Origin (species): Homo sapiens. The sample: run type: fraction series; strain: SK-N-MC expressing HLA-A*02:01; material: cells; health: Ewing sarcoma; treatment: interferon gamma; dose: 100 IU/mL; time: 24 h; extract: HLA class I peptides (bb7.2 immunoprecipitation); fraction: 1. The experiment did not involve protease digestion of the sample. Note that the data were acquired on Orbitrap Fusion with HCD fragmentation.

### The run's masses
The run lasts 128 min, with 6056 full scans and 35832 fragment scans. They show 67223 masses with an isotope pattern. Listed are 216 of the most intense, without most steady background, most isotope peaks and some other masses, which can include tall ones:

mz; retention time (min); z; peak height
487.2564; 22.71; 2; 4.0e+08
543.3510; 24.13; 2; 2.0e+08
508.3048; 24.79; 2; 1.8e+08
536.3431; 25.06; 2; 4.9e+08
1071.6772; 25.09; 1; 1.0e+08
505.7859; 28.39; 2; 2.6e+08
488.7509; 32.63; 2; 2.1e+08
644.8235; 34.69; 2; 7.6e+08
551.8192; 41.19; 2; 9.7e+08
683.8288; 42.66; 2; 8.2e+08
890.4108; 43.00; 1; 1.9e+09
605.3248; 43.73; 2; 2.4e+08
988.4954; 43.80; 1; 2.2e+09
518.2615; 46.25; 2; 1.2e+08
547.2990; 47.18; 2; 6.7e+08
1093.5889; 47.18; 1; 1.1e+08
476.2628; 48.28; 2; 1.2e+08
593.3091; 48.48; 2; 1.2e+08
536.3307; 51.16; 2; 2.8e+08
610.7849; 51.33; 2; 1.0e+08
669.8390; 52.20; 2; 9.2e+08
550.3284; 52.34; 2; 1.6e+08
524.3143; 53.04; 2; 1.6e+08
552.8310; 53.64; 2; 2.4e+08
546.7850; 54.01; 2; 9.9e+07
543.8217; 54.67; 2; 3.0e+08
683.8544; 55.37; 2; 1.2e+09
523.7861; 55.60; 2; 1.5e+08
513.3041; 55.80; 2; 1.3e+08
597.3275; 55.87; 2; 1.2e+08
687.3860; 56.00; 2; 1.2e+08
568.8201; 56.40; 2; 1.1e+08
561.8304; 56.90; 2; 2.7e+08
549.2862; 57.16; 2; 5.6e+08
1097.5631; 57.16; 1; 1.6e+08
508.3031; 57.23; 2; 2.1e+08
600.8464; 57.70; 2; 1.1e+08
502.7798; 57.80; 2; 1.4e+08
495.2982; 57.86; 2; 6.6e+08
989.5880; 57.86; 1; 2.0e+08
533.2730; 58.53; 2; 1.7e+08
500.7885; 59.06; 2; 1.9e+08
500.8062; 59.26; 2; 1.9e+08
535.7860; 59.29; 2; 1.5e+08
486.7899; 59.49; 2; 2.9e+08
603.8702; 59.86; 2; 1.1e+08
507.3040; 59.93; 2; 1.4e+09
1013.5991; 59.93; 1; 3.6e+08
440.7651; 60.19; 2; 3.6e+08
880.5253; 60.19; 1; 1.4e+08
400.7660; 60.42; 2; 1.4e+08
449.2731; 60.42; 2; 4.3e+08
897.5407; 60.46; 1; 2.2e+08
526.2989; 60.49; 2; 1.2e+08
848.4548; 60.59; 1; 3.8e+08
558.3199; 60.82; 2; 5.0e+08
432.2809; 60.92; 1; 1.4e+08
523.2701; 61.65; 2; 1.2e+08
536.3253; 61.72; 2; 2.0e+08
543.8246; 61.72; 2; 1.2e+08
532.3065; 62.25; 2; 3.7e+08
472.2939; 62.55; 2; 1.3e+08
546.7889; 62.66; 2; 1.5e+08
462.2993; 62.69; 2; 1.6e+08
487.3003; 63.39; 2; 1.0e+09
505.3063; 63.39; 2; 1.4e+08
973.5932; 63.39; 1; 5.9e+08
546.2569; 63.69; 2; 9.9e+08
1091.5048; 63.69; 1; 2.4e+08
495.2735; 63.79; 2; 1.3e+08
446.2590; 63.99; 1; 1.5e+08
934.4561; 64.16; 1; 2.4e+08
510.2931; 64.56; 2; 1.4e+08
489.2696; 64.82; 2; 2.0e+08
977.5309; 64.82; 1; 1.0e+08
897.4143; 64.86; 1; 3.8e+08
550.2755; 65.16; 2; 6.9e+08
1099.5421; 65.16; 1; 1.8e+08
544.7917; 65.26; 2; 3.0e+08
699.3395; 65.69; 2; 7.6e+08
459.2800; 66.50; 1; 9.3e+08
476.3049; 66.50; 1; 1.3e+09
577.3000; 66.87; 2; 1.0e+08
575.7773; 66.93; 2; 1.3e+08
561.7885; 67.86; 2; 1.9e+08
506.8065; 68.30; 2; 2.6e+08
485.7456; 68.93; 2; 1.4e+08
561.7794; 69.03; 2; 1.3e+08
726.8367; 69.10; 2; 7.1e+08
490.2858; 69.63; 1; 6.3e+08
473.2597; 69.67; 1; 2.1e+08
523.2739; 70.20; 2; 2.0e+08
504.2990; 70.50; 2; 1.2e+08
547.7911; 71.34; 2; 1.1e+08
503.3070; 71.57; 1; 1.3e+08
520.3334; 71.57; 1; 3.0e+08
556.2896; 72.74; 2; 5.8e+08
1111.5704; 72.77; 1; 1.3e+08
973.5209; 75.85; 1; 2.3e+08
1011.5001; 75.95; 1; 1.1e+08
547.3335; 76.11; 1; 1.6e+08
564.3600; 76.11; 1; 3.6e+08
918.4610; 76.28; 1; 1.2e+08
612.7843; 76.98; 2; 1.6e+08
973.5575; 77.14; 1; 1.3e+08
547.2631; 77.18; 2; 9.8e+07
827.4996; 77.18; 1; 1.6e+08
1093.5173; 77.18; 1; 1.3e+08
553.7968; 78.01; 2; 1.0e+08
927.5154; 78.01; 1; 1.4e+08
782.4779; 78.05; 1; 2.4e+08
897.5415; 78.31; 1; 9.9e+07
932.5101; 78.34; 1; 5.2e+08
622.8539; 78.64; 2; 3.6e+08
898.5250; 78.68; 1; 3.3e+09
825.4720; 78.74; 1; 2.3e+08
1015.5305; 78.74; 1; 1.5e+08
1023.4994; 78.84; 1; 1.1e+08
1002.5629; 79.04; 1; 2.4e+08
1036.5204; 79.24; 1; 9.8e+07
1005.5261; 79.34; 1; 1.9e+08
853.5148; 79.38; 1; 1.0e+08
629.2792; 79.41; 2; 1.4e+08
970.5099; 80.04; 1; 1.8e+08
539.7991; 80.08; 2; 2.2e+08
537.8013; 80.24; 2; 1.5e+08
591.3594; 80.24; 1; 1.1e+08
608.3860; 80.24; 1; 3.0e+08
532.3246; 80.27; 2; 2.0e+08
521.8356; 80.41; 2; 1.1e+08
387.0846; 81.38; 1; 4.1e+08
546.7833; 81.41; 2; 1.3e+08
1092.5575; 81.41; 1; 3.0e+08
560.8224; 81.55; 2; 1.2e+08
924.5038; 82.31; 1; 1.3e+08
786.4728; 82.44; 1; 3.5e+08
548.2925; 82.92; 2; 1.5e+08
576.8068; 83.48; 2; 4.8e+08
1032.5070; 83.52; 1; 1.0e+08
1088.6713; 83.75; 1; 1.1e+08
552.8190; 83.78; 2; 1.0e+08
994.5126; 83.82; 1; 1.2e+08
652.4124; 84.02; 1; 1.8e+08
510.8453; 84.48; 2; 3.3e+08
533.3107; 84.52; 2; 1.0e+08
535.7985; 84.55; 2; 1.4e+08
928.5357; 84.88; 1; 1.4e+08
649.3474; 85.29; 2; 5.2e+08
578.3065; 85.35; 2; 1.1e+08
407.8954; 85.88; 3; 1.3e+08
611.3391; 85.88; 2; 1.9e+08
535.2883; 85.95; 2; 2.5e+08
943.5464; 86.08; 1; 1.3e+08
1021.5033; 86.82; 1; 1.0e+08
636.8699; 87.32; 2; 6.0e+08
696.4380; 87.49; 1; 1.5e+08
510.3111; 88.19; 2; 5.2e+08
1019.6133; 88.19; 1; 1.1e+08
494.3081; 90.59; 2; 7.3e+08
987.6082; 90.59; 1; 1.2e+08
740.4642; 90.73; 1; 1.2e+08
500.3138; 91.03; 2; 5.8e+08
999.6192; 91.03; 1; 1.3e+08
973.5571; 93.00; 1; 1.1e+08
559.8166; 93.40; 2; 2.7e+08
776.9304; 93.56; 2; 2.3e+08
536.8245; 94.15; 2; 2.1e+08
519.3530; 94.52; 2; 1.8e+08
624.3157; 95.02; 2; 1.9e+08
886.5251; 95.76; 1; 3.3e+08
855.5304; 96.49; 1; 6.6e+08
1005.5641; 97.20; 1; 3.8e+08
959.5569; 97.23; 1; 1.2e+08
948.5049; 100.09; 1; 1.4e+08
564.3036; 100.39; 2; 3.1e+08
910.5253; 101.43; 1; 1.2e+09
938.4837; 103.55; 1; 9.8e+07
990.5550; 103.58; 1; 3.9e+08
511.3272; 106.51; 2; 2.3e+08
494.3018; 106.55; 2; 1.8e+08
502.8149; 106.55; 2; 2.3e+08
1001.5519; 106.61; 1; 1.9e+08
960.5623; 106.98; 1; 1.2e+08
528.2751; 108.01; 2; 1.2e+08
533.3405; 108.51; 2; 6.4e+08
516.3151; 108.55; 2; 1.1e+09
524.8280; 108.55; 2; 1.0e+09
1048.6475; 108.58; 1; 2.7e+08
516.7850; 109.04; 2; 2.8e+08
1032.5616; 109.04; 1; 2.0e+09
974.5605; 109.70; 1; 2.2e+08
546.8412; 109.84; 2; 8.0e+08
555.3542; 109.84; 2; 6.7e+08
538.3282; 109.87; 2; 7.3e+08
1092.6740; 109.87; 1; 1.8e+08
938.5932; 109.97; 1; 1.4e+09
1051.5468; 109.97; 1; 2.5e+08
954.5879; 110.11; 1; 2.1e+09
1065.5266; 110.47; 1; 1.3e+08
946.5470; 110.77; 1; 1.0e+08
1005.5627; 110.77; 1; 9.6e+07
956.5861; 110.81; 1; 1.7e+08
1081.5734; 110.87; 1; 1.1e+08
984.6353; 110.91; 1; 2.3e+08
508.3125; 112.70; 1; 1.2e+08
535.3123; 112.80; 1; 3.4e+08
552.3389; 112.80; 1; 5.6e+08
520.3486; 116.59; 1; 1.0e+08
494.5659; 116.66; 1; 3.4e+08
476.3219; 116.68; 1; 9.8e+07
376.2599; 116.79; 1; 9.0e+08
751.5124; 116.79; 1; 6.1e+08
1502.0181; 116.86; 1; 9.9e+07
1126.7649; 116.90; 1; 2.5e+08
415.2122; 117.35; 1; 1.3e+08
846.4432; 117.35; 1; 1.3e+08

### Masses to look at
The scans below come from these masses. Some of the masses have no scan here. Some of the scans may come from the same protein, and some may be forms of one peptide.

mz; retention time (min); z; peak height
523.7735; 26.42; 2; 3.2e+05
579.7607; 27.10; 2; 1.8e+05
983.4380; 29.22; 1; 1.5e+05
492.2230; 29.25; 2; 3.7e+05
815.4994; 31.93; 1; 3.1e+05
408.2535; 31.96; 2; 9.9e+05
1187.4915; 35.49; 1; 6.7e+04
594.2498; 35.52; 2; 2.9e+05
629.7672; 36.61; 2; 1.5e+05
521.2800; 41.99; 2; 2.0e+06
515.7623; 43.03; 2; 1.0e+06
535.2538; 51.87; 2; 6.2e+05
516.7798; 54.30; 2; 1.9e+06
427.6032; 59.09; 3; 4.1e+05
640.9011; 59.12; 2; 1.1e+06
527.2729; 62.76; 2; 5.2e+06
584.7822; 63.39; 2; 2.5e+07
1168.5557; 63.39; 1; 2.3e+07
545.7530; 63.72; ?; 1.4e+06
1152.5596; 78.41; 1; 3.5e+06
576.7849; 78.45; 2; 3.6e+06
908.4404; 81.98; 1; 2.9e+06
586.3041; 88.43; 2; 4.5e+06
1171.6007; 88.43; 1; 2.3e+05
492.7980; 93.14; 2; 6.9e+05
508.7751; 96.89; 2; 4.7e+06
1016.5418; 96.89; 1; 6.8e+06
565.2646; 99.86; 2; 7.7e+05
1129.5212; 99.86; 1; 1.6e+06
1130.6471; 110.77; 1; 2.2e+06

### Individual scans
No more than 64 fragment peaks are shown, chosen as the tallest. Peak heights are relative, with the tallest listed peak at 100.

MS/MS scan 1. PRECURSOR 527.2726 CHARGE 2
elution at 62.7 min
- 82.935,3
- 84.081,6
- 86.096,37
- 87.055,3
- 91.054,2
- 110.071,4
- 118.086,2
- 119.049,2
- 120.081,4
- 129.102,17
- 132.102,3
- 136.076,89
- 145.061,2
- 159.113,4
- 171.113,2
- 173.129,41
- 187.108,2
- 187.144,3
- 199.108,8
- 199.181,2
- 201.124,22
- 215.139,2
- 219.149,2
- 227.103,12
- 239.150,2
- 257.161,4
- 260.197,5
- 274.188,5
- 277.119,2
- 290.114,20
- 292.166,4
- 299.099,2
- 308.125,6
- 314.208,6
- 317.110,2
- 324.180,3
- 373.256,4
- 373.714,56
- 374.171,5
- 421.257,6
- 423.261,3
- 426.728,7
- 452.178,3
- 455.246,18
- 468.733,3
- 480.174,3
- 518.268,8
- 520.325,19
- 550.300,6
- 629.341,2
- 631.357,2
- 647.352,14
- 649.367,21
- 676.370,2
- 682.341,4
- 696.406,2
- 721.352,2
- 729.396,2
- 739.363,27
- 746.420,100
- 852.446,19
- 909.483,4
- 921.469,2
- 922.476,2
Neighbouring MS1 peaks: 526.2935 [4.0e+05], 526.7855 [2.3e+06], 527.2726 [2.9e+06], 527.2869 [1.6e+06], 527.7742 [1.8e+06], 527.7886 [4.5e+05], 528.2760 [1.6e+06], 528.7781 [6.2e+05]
Fragment matches: [(118.086, "y1 +V"), (274.188, "y2 +R"), (373.256, "y3 +V"), (520.325, "y4 +F"), (649.367, "y5 +E"), (746.420, "y6 +P"), (373.714, "y6 2+"), (909.483, "y7 +Y"), (455.246, "y7 2+"), (145.061, "b2 +GS"), (308.125, "b3 +Y"), (468.733, "b8 2+"), (257.161, "y2-NH3"), (631.357, "y5-H2O"), (729.396, "y6-NH3"), (290.114, "b3-H2O"), (518.268, "precursor-H2O 2+"), (199.108, "int. PE-CO"), (227.103, "int. PE"), (277.119, "int. EF"), (374.171, "int. PEF"), (629.341, "int. PEFVR"), (120.081, "imm. F"), (136.076, "imm. Y")]
First choice: GSYPEFVRV
Assignment confidence: confident
Other candidates: none
Probable second peptide in the scan: SLIGGSDYKL [z=2] - y1 132.102, b2 201.124, y2 260.197, b3 314.208, y3 423.261, y6 682.341, y7 739.363, y8 852.446, b9 921.469

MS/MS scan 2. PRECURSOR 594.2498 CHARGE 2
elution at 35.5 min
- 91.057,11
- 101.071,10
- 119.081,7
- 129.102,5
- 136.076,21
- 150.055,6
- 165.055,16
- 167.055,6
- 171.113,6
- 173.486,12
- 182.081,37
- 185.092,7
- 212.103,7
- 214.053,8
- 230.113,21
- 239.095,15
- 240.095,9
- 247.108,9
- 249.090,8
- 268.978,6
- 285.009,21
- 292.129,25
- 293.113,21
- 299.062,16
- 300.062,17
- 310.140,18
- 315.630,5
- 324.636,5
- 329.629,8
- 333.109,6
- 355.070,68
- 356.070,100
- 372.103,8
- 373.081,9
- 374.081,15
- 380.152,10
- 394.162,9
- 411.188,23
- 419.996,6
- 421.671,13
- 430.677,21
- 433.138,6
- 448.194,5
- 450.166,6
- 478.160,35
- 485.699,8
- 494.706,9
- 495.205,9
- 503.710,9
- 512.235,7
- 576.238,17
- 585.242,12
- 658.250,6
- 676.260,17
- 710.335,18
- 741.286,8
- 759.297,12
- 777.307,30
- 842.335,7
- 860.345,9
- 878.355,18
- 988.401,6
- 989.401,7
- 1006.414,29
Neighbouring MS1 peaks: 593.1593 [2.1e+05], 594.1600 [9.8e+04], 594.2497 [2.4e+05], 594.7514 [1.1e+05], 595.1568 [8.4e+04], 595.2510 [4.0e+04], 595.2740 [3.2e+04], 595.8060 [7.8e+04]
Fragment matches: [(182.081, "y1 +Y"), (310.140, "y2 +Q"), (411.188, "y3 +T"), (512.235, "y4 +T"), (710.335, "y6 +PT"), (249.090, "b2 +TM[Oxidation]"), (478.160, "b4 +DN"), (676.260, "b6 +PT"), (777.307, "b7 +T"), (878.355, "b8 +T"), (1006.414, "b9 +Q"), (292.129, "y2-H2O"), (293.113, "y2-NH3"), (394.162, "y3-NH3"), (495.205, "y4-NH3"), (185.092, "b2-CH4SO"), (658.250, "b6-H2O"), (759.297, "b7-H2O"), (860.345, "b8-H2O"), (988.401, "b9-H2O"), (450.166, "a4"), (585.242, "precursor-H2O 2+"), (101.071, "imm. Q"), (136.076, "imm. Y"), (989.401, "b9-H2O isotope")]
First choice: TM[Oxidation]DNPTTTQY
Assignment confidence: confident
Other candidates: none

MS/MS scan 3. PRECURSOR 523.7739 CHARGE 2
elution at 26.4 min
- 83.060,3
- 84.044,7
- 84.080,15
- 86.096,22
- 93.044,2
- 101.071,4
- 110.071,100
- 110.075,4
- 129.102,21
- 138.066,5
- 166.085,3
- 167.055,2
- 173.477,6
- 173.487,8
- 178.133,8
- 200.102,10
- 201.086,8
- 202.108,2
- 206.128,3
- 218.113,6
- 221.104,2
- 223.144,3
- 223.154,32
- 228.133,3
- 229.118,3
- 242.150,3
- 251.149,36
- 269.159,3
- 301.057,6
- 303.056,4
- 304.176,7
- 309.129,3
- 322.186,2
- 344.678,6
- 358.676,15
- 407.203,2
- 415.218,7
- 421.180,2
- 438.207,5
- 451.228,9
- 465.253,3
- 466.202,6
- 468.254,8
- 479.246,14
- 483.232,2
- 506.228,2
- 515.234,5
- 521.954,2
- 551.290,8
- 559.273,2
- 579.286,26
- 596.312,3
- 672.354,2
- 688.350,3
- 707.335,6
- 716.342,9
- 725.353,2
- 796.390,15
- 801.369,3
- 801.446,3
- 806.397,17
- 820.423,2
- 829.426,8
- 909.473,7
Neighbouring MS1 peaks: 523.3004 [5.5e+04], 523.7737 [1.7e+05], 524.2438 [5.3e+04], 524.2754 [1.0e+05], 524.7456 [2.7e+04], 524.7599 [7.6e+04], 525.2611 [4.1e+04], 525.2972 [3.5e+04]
Fragment matches: [(218.113, "y2 +QA"), (468.254, "y4 +HL"), (596.312, "y5 +Q"), (725.353, "y6 +E"), (796.390, "y7 +A"), (909.473, "y8 +L"), (251.149, "b2 +HL"), (322.186, "b3 +A"), (451.228, "b4 +E"), (579.286, "b5 +Q"), (716.342, "b6 +H"), (358.676, "b6 2+"), (829.426, "b7 +L"), (415.218, "b7 2+"), (479.246, "b8 2+ +Q"), (200.102, "y2-H2O"), (201.086, "y2-NH3"), (304.176, "b3-H2O"), (223.154, "a2"), (551.290, "a5"), (688.350, "a6"), (242.150, "int. LQ"), (466.202, "int. AEQH"), (84.044, "imm. E-H2O"), (86.096, "imm. L/I"), (101.071, "imm. Q"), (110.071, "imm. H")]
First choice: HLAEQHLQA
Assignment confidence: confident
Other candidates: none

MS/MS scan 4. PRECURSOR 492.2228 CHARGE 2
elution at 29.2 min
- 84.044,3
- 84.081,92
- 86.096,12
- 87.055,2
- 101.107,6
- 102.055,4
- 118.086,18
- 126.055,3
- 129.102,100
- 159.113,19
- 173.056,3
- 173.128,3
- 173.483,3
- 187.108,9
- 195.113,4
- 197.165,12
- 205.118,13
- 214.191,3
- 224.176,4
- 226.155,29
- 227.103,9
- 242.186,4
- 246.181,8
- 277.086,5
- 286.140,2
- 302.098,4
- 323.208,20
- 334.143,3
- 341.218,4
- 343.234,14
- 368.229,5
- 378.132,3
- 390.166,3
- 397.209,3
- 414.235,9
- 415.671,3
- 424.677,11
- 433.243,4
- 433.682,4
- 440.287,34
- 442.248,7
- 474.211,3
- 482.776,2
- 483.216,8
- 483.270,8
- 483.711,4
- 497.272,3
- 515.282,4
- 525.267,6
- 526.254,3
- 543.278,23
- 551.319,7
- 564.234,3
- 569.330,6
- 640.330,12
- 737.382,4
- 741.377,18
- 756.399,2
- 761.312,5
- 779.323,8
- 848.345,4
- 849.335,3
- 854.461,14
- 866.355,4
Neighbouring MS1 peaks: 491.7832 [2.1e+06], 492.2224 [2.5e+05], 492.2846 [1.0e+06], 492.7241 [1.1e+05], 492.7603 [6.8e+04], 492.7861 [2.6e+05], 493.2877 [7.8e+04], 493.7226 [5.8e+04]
Fragment matches: [(118.086, "y1 +V"), (205.118, "y2 +S"), (187.108, "b2 +SV"), (334.143, "b3 +M[Oxidation]"), (564.234, "b5 +ET"), (779.323, "b7 +NT"), (866.355, "b8 +S"), (761.312, "b7-H2O"), (848.345, "b8-H2O"), (849.335, "b8-NH3"), (159.113, "a2"), (483.216, "precursor-H2O 2+"), (483.711, "precursor-NH3 2+"), (84.044, "imm. E-H2O"), (87.055, "imm. N"), (102.055, "imm. E")]
First choice: SVM[Oxidation]ETNTSV
Assignment confidence: confident
Other candidates: none
Probable second peptide in the scan: KIGDEPPKV [z=2] - b2 242.186, y2 246.181, y3 343.234, b4 414.235, y4 440.287, b5 543.278, y5 569.330, b6 640.330, b7 737.382, y7 741.377, y8 854.461

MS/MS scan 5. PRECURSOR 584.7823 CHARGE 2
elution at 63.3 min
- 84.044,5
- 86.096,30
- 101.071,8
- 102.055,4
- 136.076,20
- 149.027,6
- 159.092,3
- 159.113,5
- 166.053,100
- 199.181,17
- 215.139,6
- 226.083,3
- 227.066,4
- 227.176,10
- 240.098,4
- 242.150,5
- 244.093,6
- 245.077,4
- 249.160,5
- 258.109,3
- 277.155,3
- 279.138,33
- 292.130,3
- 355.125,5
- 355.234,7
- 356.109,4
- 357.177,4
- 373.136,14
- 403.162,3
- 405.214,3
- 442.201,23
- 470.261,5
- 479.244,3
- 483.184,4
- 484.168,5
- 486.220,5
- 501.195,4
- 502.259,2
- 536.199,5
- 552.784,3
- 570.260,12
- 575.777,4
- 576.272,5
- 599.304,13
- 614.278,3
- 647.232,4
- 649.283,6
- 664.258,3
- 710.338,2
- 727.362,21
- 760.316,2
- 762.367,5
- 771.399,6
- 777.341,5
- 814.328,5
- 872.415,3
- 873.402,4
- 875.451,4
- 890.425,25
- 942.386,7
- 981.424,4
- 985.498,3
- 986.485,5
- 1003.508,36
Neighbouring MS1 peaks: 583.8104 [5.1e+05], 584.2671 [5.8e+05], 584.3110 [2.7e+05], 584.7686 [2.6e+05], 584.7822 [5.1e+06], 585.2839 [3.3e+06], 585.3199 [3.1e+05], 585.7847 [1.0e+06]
Fragment matches: [(166.053, "y1 +M[Oxidation]"), (279.138, "y2 +L"), (442.201, "y3 +Y"), (570.260, "y4 +Q"), (814.328, "y6 +DE"), (942.386, "y7 +Q"), (227.176, "b2 +IL"), (355.234, "b3 +Q"), (470.261, "b4 +D"), (599.304, "b5 +E"), (727.362, "b6 +Q"), (890.425, "b7 +Y"), (1003.508, "b8 +L"), (215.139, "y2-CH4SO"), (710.338, "b6-NH3"), (872.415, "b7-H2O"), (873.402, "b7-NH3"), (985.498, "b8-H2O"), (986.485, "b8-NH3"), (199.181, "a2"), (552.784, "precursor-CH4SO 2+"), (575.777, "precursor-H2O 2+"), (576.272, "precursor-NH3 2+"), (227.066, "int. DE-H2O"), (240.098, "int. EQ-H2O"), (242.150, "int. LQ"), (244.093, "int. QD"), (245.077, "int. DE"), (249.160, "int. YL-CO"), (258.109, "int. EQ"), (277.155, "int. YL"), (292.130, "int. QY"), (355.125, "int. QDE-H2O"), (357.177, "int. LQD"), (373.136, "int. QDE"), (405.214, "int. QYL"), (486.220, "int. LQDE"), (501.195, "int. QDEQ"), (536.199, "int. DEQY"), (84.044, "imm. E-H2O"), (86.096, "imm. L/I"), (101.071, "imm. Q"), (102.055, "imm. E"), (136.076, "imm. Y")]
First choice: ILQDEQYLM[Oxidation]
Assignment confidence: confident
Other candidates: none

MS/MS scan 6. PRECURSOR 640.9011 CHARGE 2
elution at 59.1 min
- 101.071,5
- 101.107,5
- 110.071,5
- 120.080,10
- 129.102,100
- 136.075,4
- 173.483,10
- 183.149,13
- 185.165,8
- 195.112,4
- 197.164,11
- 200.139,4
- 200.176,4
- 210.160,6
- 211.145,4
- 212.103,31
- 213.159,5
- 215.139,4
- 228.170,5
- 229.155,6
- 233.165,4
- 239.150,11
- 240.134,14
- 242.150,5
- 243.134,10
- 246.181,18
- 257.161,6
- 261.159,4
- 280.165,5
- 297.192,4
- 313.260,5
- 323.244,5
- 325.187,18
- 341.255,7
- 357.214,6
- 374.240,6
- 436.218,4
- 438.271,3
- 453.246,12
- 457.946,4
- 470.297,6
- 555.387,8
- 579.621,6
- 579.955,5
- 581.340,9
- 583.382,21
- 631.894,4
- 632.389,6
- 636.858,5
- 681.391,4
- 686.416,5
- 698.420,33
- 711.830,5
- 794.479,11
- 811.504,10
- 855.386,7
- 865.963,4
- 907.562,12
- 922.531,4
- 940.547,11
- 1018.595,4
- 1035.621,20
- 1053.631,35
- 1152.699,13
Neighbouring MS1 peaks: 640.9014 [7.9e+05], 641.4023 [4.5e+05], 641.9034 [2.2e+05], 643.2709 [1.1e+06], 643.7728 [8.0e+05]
Fragment matches: [(246.181, "y2 +KV"), (374.240, "y3 +Q"), (698.420, "y6 +PNI"), (811.504, "y7 +L"), (940.547, "y8 +E"), (1053.631, "y9 +I"), (1152.699, "y10 +V"), (228.170, "b2 +KV"), (341.255, "b3 +I"), (470.297, "b4 +E"), (583.382, "b5 +L"), (794.479, "b7 +PN"), (907.562, "b8 +I"), (1035.621, "b9 +Q"), (229.155, "y2-NH3"), (357.214, "y3-NH3"), (681.391, "y6-NH3"), (922.531, "y8-H2O"), (210.160, "b2-H2O"), (211.145, "b2-NH3"), (323.244, "b3-H2O"), (1018.595, "b9-NH3"), (101.107, "a1"), (200.176, "a2"), (313.260, "a3"), (555.387, "a5"), (631.894, "precursor-H2O 2+"), (632.389, "precursor-NH3 2+"), (185.165, "int. VI-CO"), (212.103, "int. PN"), (213.159, "int. VI"), (215.139, "int. IE-CO"), (242.150, "int. IQ"), (243.134, "int. IE"), (257.161, "int. QK"), (325.187, "int. LPN"), (438.271, "int. LPNI"), (453.246, "int. PNIQ"), (581.340, "int. PNIQK"), (101.071, "imm. Q")]
First choice: KVIELPNIQKV
Assignment confidence: confident
Other candidates: none

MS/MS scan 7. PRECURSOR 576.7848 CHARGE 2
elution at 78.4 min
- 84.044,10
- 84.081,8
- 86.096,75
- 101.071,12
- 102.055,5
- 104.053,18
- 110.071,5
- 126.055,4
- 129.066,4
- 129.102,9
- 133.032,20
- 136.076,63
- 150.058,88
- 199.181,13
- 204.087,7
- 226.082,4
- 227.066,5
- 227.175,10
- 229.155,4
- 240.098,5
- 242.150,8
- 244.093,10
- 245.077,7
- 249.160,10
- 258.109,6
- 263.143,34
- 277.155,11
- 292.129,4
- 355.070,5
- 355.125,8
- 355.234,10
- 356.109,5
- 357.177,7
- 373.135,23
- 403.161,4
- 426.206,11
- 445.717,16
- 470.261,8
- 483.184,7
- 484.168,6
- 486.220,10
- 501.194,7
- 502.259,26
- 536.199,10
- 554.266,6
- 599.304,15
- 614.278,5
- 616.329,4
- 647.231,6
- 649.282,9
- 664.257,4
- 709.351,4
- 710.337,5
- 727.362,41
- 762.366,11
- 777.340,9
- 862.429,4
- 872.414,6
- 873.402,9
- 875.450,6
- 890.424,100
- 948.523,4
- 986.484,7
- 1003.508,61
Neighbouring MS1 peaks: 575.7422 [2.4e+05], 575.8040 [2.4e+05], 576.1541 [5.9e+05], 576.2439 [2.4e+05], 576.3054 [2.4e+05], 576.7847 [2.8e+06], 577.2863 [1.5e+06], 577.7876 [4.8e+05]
Relative to scan 5, this peptide measures about 15.99 Da lighter. Recurring here: that scan's b2, b3, b4, b5, b6, b7 and b8. Moved by the same mass: scan 5's y1 to 150.058, y2 to 263.143, y3 to 426.206, y4 to 554.266.
Fragment matches: [(150.058, "y1 +M"), (263.143, "y2 +L"), (426.206, "y3 +Y"), (554.266, "y4 +Q"), (227.175, "b2 +IL"), (355.234, "b3 +Q"), (470.261, "b4 +D"), (599.304, "b5 +E"), (727.362, "b6 +Q"), (890.424, "b7 +Y"), (1003.508, "b8 +L"), (709.351, "b6-H2O"), (710.337, "b6-NH3"), (872.414, "b7-H2O"), (873.402, "b7-NH3"), (986.484, "b8-NH3"), (199.181, "a2"), (862.429, "a7"), (227.066, "int. DE-H2O"), (240.098, "int. EQ-H2O"), (242.150, "int. LQ"), (244.093, "int. QD"), (245.077, "int. DE"), (249.160, "int. YL-CO"), (258.109, "int. EQ"), (277.155, "int. YL"), (292.129, "int. QY"), (355.125, "int. QDE-H2O"), (357.177, "int. LQD"), (373.135, "int. QDE"), (486.220, "int. LQDE"), (501.194, "int. QDEQ"), (536.199, "int. DEQY"), (84.044, "imm. E-H2O"), (86.096, "imm. L/I"), (101.071, "imm. Q"), (102.055, "imm. E"), (104.053, "imm. M"), (136.076, "imm. Y")]
First choice: ILQDEQYLM
Assignment confidence: confident
Other candidates: none

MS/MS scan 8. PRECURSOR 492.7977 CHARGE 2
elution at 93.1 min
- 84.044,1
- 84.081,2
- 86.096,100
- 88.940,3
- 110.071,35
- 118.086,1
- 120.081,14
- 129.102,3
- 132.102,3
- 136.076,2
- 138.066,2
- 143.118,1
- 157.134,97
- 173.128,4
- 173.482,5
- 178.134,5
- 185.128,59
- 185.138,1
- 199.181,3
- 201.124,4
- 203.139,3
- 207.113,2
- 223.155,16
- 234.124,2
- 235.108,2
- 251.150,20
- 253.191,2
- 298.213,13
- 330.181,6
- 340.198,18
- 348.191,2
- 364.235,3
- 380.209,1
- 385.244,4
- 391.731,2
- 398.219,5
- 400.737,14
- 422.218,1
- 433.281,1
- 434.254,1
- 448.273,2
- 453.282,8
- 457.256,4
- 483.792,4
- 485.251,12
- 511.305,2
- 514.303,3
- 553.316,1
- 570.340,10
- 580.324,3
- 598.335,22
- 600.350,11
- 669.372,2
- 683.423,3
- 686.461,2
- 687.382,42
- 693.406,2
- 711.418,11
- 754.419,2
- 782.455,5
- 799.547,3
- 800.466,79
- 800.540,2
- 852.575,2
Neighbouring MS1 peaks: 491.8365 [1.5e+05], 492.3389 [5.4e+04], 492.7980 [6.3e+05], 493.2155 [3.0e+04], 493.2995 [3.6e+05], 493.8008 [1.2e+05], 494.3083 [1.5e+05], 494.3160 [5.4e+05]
Fragment matches: [(132.102, "y1 +L"), (203.139, "y2 +A"), (340.198, "y3 +H"), (453.282, "y4 +L"), (600.350, "y5 +F"), (687.382, "y6 +S"), (298.213, "b3 +VVV"), (385.244, "b4 +S"), (782.455, "b7 +FLH"), (391.731, "b7 2+"), (185.128, "y2-H2O"), (669.372, "y6-H2O"), (434.254, "y8-H2O 2+"), (514.303, "b5-H2O"), (483.792, "precursor-H2O 2+"), (330.181, "int. SFL-H2O"), (348.191, "int. SFL"), (398.219, "int. FLH"), (485.251, "int. SFLH"), (86.096, "imm. L/I"), (110.071, "imm. H"), (120.081, "imm. F")]
First choice: VVVSFLHAL
Assignment confidence: confident
Other candidates: none

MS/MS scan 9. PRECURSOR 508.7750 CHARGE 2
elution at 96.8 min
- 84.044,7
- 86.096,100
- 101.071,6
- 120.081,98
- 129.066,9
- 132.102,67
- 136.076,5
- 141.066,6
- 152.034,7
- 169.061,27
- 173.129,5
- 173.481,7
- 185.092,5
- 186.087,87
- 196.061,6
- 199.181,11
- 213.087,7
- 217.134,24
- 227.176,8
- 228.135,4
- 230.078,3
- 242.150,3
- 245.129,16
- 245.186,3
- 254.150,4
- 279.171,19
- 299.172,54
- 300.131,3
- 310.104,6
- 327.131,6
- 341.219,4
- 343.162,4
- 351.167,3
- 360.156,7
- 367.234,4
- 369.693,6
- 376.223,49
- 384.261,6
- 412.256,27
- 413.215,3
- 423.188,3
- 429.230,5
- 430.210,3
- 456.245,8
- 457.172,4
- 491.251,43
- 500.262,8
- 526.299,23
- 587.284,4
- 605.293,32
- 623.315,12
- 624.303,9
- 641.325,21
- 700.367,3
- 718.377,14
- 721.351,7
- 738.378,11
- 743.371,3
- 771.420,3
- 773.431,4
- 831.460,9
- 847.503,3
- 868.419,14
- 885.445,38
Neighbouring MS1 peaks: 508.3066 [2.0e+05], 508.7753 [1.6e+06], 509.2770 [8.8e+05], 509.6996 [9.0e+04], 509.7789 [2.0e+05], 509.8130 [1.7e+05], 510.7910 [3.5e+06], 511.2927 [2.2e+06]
Fragment matches: [(132.102, "y1 +L"), (279.171, "y2 +F"), (376.223, "y3 +P"), (491.251, "y4 +D"), (605.293, "y5 +N"), (718.377, "y6 +L"), (831.460, "y7 +L"), (186.087, "b2 +GQ"), (299.172, "b3 +L"), (412.256, "b4 +L"), (526.299, "b5 +N"), (641.325, "b6 +D"), (738.378, "b7 +P"), (885.445, "b8 +F"), (587.284, "y5-H2O"), (700.367, "y6-H2O"), (169.061, "b2-NH3"), (623.315, "b6-H2O"), (624.303, "b6-NH3"), (721.351, "b7-NH3"), (868.419, "b8-NH3"), (384.261, "a4"), (500.262, "precursor-NH3 2+"), (185.092, "int. DP-CO"), (199.181, "int. LL-CO"), (213.087, "int. DP"), (217.134, "int. PF-CO"), (227.176, "int. LL"), (228.135, "int. LN"), (230.078, "int. ND"), (242.150, "int. QL"), (245.129, "int. PF"), (327.131, "int. NDP"), (341.219, "int. LLN"), (343.162, "int. LND"), (360.156, "int. DPF"), (456.245, "int. LLND"), (84.044, "imm. Q-NH3"), (86.096, "imm. L/I"), (101.071, "imm. Q"), (120.081, "imm. F")]
First choice: GQLLNDPFL
Assignment confidence: confident
Other candidates: none

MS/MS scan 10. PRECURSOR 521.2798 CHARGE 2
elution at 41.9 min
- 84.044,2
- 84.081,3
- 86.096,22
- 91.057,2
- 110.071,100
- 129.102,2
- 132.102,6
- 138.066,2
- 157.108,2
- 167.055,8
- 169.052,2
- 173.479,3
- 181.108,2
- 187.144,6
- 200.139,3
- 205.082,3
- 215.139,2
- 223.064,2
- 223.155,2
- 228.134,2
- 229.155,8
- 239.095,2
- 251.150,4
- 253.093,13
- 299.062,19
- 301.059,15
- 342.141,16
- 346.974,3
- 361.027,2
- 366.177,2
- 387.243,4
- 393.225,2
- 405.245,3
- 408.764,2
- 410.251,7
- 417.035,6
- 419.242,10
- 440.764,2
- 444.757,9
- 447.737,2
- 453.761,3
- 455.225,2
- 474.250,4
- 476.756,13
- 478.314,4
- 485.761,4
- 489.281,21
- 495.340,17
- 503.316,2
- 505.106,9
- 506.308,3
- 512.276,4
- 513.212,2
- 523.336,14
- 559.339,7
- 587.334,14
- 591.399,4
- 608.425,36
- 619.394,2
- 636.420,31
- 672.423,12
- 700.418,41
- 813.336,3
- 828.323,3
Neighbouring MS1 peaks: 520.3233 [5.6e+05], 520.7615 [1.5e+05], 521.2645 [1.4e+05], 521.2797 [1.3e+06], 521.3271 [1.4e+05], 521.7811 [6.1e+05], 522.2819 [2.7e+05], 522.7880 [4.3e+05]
Fragment matches: [(205.082, "y2 +DA"), (342.141, "y3 +H"), (455.225, "y4 +L"), (474.250, "b4"), (587.334, "b5 +I"), (700.418, "b6 +L"), (419.242, "b7 2+ +H"), (476.756, "b8 2+ +D"), (410.251, "b4-CH4SO"), (523.336, "b5-CH4SO"), (636.420, "b6-CH4SO"), (559.339, "a5"), (672.423, "a6"), (489.281, "precursor-CH4SO 2+"), (512.276, "precursor-H2O 2+"), (223.155, "int. LH-CO"), (251.150, "int. LH"), (253.093, "int. HD"), (366.177, "int. LHD"), (86.096, "imm. L/I"), (110.071, "imm. H")]
First choice: RM[Oxidation]LGILHDA
Assignment confidence: confident
Other candidates: none

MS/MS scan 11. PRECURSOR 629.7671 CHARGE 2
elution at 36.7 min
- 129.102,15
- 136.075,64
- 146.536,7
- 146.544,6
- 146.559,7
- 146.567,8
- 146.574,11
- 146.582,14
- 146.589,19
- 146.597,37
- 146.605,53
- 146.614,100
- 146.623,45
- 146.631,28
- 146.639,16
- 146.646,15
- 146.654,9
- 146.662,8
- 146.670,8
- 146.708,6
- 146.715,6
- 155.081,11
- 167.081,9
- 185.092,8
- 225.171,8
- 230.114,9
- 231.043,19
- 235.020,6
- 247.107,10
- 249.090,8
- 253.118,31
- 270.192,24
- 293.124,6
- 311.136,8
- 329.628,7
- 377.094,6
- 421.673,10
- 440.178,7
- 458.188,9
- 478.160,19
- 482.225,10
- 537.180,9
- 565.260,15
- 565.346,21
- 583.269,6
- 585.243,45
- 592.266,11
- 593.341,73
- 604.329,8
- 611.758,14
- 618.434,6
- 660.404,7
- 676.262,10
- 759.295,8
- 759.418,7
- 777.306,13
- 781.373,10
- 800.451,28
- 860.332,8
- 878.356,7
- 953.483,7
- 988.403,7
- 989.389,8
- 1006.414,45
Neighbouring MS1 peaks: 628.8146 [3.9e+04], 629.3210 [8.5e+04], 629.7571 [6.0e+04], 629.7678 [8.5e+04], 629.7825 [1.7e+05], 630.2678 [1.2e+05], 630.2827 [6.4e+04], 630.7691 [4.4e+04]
Compared with scan 2, the neutral mass is about 71.03 Da heavier. Recurring here: that scan's b2, b4, b6, b7, b8 and b9. Moved by the same mass: that scan's y1 to 253.118 (y2 here), y3 to 482.225 (y4 here), y4 to 583.269 (y5 here), y6 to 781.373 (y7 here).
Fragment matches: [(253.118, "y2 +YA"), (482.225, "y4 +TQ"), (583.269, "y5 +T"), (781.373, "y7 +PT"), (249.090, "b2 +TM[Oxidation]"), (478.160, "b4 +DN"), (676.262, "b6 +PT"), (777.306, "b7 +T"), (878.356, "b8 +T"), (1006.414, "b9 +Q"), (565.260, "y5-H2O"), (185.092, "b2-CH4SO"), (759.295, "b7-H2O"), (988.403, "b9-H2O"), (989.389, "b9-NH3"), (136.075, "imm. Y")]
First choice: TM[Oxidation]DNPTTTQYA
Assignment confidence: confident
Other candidates: none

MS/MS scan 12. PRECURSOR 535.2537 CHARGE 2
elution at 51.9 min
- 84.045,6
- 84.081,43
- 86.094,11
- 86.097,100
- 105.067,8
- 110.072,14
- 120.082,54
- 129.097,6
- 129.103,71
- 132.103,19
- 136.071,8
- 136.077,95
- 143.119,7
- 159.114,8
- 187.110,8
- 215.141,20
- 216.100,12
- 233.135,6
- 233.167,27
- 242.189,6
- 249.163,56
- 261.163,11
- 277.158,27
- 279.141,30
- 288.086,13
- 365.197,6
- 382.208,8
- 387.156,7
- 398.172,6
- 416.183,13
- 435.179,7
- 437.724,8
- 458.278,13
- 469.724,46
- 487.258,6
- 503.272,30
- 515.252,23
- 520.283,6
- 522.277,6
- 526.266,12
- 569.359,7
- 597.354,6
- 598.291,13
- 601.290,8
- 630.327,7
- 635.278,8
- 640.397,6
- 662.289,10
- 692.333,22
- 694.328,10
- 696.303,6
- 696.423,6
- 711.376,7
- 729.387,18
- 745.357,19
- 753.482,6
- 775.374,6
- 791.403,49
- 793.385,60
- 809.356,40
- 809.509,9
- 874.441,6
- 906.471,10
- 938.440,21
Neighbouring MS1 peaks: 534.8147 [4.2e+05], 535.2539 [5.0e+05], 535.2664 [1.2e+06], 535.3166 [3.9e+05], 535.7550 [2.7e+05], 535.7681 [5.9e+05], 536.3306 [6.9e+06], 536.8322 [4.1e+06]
Fragment matches: [(132.103, "y1 +L"), (279.141, "y2 +M[Oxidation]"), (522.277, "y4 +SR"), (694.328, "y6 +GD"), (809.356, "y7 +D"), (261.163, "b2 +FL"), (635.278, "b6"), (215.141, "y2-CH4SO"), (458.278, "y4-CH4SO"), (630.327, "y6-CH4SO"), (745.357, "y7-CH4SO"), (233.167, "a2"), (288.086, "int. DGD"), (86.097, "imm. L/I"), (120.082, "imm. F")]
First choice: FLDGDSRM[Oxidation]L
Assignment confidence: confident
Other candidates: none
Probable second peptide in the scan: YLKDGDVM[Oxidation]L [z=2] - b2 277.158, b4 520.283, b6 692.333, b7 791.403, y7 793.385, y8 906.471, b8 938.440

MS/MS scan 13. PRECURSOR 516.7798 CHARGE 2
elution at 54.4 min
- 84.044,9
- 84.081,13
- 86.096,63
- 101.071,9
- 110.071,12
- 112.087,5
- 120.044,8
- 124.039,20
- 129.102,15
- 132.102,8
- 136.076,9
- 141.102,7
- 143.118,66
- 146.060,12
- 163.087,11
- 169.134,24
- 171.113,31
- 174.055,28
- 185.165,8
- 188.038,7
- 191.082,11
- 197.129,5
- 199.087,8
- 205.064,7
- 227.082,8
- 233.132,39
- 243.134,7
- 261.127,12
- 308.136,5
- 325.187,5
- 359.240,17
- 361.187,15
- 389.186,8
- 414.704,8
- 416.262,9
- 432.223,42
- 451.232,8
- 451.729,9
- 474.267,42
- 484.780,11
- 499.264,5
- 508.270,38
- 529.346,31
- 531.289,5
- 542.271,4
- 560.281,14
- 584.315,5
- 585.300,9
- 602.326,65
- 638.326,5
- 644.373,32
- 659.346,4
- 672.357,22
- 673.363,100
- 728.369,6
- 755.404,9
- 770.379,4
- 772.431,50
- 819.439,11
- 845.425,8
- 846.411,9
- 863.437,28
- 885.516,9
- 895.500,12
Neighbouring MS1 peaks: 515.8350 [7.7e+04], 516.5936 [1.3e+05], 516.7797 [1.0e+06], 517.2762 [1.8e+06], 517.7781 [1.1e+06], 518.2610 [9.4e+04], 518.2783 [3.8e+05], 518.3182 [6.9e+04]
Fragment matches: [(132.102, "y1 +L"), (359.240, "y3 +AR"), (529.346, "y5 +GI"), (644.373, "y6 +D"), (772.431, "y7 +Q"), (885.516, "y8 +L"), (261.127, "b2 +M[Oxidation]L"), (389.186, "b3 +Q"), (451.232, "b8 2+"), (755.404, "y7-NH3"), (197.129, "b2-CH4SO"), (325.187, "b3-CH4SO"), (233.132, "a2"), (361.187, "a3"), (484.780, "precursor-CH4SO 2+"), (508.270, "precursor-NH3 2+"), (84.044, "imm. Q-NH3"), (86.096, "imm. L/I"), (101.071, "imm. Q"), (112.087, "imm. R-NH3")]
First choice: M[Oxidation]LQDGIARL
Assignment confidence: likely
Other candidates: M[Oxidation]LQDLARGL (unlikely)
Different peptides fit this precursor.

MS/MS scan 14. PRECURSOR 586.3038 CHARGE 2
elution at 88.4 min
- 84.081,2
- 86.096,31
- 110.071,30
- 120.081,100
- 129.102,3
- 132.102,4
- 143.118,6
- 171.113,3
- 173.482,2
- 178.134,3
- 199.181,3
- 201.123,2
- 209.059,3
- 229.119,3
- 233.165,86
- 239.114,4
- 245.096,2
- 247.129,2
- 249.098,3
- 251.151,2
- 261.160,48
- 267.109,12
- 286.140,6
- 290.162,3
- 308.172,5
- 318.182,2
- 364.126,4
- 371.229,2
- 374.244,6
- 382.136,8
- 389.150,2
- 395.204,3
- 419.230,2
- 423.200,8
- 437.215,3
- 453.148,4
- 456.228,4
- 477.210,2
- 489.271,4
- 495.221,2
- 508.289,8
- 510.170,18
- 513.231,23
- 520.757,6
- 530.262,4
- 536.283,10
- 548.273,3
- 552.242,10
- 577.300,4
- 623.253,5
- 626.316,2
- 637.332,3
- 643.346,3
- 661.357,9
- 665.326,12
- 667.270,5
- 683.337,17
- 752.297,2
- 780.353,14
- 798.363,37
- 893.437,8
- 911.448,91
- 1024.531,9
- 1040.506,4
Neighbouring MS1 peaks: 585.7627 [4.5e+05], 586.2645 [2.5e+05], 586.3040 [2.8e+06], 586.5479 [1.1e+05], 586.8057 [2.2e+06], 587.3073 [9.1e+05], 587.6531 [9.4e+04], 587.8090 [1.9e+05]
Fragment matches: [(132.102, "y1 +L"), (247.129, "y2 +D"), (513.231, "y4 +HE"), (626.316, "y5 +L"), (683.337, "y6 +G"), (798.363, "y7 +D"), (911.448, "y8 +L"), (456.228, "y8 2+"), (1024.531, "y9 +L"), (261.160, "b2 +FL"), (374.244, "b3 +L"), (489.271, "b4 +D"), (1040.506, "b9"), (520.757, "b9 2+"), (229.119, "y2-H2O"), (495.221, "y4-H2O"), (665.326, "y6-H2O"), (780.353, "y7-H2O"), (893.437, "y8-H2O"), (233.165, "a2"), (577.300, "precursor-H2O 2+"), (239.114, "int. HE-CO"), (249.098, "int. HE-H2O"), (251.151, "int. LH"), (267.109, "int. HE"), (286.140, "int. LDG"), (308.172, "int. GLH"), (364.126, "int. HED-H2O"), (382.136, "int. HED"), (423.200, "int. DGLH"), (437.215, "int. GLHE"), (86.096, "imm. L/I"), (110.071, "imm. H"), (120.081, "imm. F")]
First choice: FLLDGLHEDL
Assignment confidence: confident
Other candidates: none
Probable second peptide in the scan: GLFTEIGPM[Oxidation]SC [z=2] - b2 171.113, y2 209.059, b3 318.182, b4 419.230, y4 453.148, y5 510.170, b5 548.273, y6 623.253, b6 661.357, y7 752.297

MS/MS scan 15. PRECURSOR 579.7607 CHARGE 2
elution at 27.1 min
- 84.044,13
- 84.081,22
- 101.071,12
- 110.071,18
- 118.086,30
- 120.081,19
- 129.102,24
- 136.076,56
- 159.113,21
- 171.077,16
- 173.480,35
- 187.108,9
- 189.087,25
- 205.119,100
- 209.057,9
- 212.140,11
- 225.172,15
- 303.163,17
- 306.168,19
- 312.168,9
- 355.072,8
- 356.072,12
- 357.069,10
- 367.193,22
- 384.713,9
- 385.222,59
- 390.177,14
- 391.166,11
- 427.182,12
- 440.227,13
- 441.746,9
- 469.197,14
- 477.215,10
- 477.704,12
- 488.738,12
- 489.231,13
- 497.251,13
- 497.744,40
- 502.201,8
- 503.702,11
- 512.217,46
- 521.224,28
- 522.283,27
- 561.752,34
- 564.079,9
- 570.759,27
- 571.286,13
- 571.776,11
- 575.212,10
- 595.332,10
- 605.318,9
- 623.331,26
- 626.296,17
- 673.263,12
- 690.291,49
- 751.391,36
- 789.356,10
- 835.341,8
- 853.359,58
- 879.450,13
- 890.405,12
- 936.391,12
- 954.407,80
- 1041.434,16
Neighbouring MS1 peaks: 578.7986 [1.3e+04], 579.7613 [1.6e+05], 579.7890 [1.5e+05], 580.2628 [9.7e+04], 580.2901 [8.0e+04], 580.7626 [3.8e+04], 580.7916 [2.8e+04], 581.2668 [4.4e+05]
Fragment matches: [(118.086, "y1 +V"), (205.119, "y2 +S"), (306.168, "y3 +T"), (391.166, "b3 +KM[Oxidation]D"), (690.291, "b6 +QGN"), (853.359, "b7 +Y"), (427.182, "b7 2+"), (954.407, "b8 +T"), (477.704, "b8 2+"), (1041.434, "b9 +S"), (521.224, "b9 2+"), (187.108, "y2-H2O"), (212.140, "b2-CH4SO"), (502.201, "b4-NH3"), (626.296, "b6-CH4SO"), (673.263, "b6-NH3"), (789.356, "b7-CH4SO"), (835.341, "b7-H2O"), (890.405, "b8-CH4SO"), (936.391, "b8-H2O"), (469.197, "b8-NH3 2+"), (512.217, "b9-H2O 2+"), (570.759, "precursor-H2O 2+"), (171.077, "int. TS-H2O"), (189.087, "int. TS"), (84.044, "imm. Q-NH3"), (84.081, "imm. K-NH3"), (101.071, "imm. Q"), (136.076, "imm. Y")]
First choice: KM[Oxidation]DQGNYTSV
Assignment confidence: probable
Other candidates: none
Probable second peptide in the scan: RLDHTQQNF [z=2] - b3 385.222, b4 522.283, b5 623.331, b6 751.391, b7 879.450

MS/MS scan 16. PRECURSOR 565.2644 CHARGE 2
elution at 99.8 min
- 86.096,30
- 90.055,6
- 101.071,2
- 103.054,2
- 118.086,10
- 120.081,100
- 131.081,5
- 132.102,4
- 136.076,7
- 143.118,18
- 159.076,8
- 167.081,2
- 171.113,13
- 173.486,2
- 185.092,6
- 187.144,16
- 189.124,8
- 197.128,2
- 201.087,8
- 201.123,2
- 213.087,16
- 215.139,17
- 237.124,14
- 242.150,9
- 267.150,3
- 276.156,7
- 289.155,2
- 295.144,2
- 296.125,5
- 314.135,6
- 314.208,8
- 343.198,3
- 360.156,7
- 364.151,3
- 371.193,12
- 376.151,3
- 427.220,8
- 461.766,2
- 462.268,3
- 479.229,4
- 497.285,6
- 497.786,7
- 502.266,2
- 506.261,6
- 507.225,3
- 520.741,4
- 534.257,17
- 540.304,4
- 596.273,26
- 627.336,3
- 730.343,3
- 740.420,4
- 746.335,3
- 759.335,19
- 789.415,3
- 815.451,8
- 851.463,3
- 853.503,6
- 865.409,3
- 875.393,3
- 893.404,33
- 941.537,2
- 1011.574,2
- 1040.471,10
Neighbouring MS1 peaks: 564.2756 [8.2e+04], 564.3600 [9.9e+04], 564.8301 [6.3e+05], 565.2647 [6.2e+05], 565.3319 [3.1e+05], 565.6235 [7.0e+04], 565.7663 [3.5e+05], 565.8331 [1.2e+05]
Fragment matches: [(90.055, "y1 +A"), (237.124, "y2 +F"), (596.273, "y5 +PDF"), (759.335, "y6 +Y"), (171.113, "b2 +GL"), (242.150, "b3 +A"), (371.193, "b4 +E"), (534.257, "b5 +Y"), (746.335, "b7 +PD"), (893.404, "b8 +F"), (1040.471, "b9 +F"), (875.393, "b8-H2O"), (143.118, "a2"), (343.198, "a4"), (506.261, "a5"), (865.409, "a8"), (185.092, "int. PD-CO"), (201.087, "int. AE"), (213.087, "int. PD"), (267.150, "int. FF-CO"), (295.144, "int. FF"), (360.156, "int. PDF"), (364.151, "int. AEY"), (376.151, "int. YPD"), (507.225, "int. PDFF"), (86.096, "imm. L/I"), (120.081, "imm. F"), (136.076, "imm. Y")]
First choice: GLAEYPDFFA
Assignment confidence: confident
Other candidates: none
Probable second peptide in the scan: TLVPSELISAV [z=2] - y1 118.086, y2 189.124, b2 215.139, y3 276.156, b3 314.208, b6 627.336, b7 740.420, y8 815.451, b8 853.503, b10 1011.574

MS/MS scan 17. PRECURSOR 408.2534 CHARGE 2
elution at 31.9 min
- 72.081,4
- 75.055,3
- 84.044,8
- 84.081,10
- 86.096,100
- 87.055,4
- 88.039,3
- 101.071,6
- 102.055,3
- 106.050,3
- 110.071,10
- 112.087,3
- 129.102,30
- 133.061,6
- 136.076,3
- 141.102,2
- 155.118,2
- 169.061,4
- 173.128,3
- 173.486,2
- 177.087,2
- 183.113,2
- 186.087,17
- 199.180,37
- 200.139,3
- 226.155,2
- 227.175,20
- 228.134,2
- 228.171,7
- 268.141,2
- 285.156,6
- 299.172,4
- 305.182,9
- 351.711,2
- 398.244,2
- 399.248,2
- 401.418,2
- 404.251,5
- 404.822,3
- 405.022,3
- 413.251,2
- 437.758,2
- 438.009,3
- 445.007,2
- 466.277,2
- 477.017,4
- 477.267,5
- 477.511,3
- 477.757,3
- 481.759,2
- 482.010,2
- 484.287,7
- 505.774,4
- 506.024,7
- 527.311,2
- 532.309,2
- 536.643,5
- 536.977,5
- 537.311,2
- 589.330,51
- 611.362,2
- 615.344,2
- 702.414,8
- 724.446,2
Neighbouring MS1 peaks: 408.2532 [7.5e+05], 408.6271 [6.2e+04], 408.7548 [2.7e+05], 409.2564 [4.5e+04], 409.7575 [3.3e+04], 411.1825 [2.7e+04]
Fragment matches: [(106.050, "y1 +S"), (177.087, "y2 +A"), (305.182, "y3 +K"), (404.251, "y4 +V"), (532.309, "y5 +Q"), (589.330, "y6 +G"), (702.414, "y7 +L"), (351.711, "y7 2+"), (227.175, "b2 +LL"), (88.039, "y1-H2O"), (199.180, "a2"), (399.248, "precursor-H2O 2+"), (186.087, "int. GQ"), (200.139, "int. KA"), (228.134, "int. QV"), (228.171, "int. VK"), (285.156, "int. GQV"), (299.172, "int. LGQ"), (413.251, "int. GQVK"), (72.081, "imm. V"), (84.044, "imm. Q-NH3"), (84.081, "imm. K-NH3"), (86.096, "imm. L/I"), (101.071, "imm. Q")]
First choice: LLGQVKAS
Assignment confidence: probable
Other candidates: LLNGLKAS (unlikely)
Different peptides fit this precursor.

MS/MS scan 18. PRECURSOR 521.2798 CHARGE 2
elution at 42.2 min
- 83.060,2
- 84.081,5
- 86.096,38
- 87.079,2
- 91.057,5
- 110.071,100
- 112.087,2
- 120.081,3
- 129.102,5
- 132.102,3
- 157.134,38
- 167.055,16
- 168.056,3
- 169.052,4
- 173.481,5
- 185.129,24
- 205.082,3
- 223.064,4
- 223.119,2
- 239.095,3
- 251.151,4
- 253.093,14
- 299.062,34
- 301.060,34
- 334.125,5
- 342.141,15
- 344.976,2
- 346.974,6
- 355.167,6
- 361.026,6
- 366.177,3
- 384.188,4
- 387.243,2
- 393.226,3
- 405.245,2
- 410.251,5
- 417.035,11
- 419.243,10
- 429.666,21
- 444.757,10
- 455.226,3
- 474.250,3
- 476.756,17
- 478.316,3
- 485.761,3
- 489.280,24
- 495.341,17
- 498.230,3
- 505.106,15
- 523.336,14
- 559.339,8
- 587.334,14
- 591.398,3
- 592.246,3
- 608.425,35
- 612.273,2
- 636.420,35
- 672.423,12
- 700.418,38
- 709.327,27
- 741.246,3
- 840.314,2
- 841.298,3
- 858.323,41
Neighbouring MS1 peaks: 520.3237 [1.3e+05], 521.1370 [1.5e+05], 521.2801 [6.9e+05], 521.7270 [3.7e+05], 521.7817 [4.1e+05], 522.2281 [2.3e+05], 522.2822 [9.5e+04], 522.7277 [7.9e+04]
The same precursor as scan 10 and at about the same time. Shared peaks include that scan's b4, b5, b6, b7 2+, b8 2+, y2, y3 and y4.
Fragment matches: [(205.082, "y2 +DA"), (342.141, "y3 +H"), (455.226, "y4 +L"), (474.250, "b4"), (587.334, "b5 +I"), (700.418, "b6 +L"), (419.243, "b7 2+ +H"), (476.756, "b8 2+ +D"), (410.251, "b4-CH4SO"), (523.336, "b5-CH4SO"), (636.420, "b6-CH4SO"), (559.339, "a5"), (672.423, "a6"), (489.280, "precursor-CH4SO 2+"), (366.177, "int. LHD"), (86.096, "imm. L/I"), (110.071, "imm. H"), (112.087, "imm. R-NH3")]
First choice: RM[Oxidation]LGILHDA
Assignment confidence: confident
Other candidates: none

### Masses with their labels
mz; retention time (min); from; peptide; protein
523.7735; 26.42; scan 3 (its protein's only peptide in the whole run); HLAEQHLQA; TMEM201 (rests on one peptide)
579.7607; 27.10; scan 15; KM[Oxidation]DQGNYTSV; KMT2A
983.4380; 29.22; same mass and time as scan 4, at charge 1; SVM[Oxidation]ETNTSV; KMT2A
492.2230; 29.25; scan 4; SVM[Oxidation]ETNTSV; KMT2A
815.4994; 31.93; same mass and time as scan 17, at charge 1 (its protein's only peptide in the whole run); LLGQVKAS; NOTCH1 (rests on one peptide)
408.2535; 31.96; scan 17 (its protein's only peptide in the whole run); LLGQVKAS; NOTCH1 (rests on one peptide)
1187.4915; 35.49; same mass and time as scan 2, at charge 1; TM[Oxidation]DNPTTTQY; DYNLRB1
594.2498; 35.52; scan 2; TM[Oxidation]DNPTTTQY; DYNLRB1
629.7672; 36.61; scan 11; TM[Oxidation]DNPTTTQYA; DYNLRB1
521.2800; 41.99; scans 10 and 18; RM[Oxidation]LGILHDA; KMT2A
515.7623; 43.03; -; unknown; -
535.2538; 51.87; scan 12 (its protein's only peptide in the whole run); FLDGDSRM[Oxidation]L; CPNE2 (rests on one peptide)
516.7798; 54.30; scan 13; M[Oxidation]LQDGIARL (uncertain); RIOX1, if the peptide is right
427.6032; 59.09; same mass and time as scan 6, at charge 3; KVIELPNIQKV; USP11
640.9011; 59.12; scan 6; KVIELPNIQKV; USP11
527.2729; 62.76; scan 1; GSYPEFVRV; RIOX1
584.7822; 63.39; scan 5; ILQDEQYLM[Oxidation]; DCAF4
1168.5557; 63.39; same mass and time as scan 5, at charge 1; ILQDEQYLM[Oxidation]; DCAF4
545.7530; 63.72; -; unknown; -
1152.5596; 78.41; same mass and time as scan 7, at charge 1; ILQDEQYLM; DCAF4
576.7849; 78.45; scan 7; ILQDEQYLM; DCAF4
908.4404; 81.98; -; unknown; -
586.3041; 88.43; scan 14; FLLDGLHEDL; USP11 (or a close relative)
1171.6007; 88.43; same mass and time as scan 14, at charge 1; FLLDGLHEDL; USP11 (or a close relative)
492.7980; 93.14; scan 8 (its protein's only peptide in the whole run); VVVSFLHAL; LRRIQ4 (rests on one peptide)
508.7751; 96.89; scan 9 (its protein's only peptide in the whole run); GQLLNDPFL; CREB3L2 (rests on one peptide)
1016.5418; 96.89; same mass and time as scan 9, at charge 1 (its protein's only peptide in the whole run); GQLLNDPFL; CREB3L2 (rests on one peptide)
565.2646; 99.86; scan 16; GLAEYPDFFA; SLC7A2
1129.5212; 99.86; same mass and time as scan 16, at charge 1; GLAEYPDFFA; SLC7A2
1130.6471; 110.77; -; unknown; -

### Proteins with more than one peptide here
- Scans 2 and 11: 2 peptides of Dynein light chain roadblock-type 1 (DYNLRB1, Q9NP97). These scans cover residues 33-43 of its 96 residues.
- Scans 4, 10, 15 and 18: 3 peptides of Histone-lysine N-methyltransferase 2A (KMT2A, Q03164). These scans cover residues 1714-1723, 3113-3121 and 3718-3726 of its 3969 residues.
- Scans 6 and 14: 2 peptides of Ubiquitin carboxyl-terminal hydrolase 11 (USP11, P51784). These scans cover residues 182-192 and 407-416 of its 963 residues. 1 of the peptides could also come from a close relative.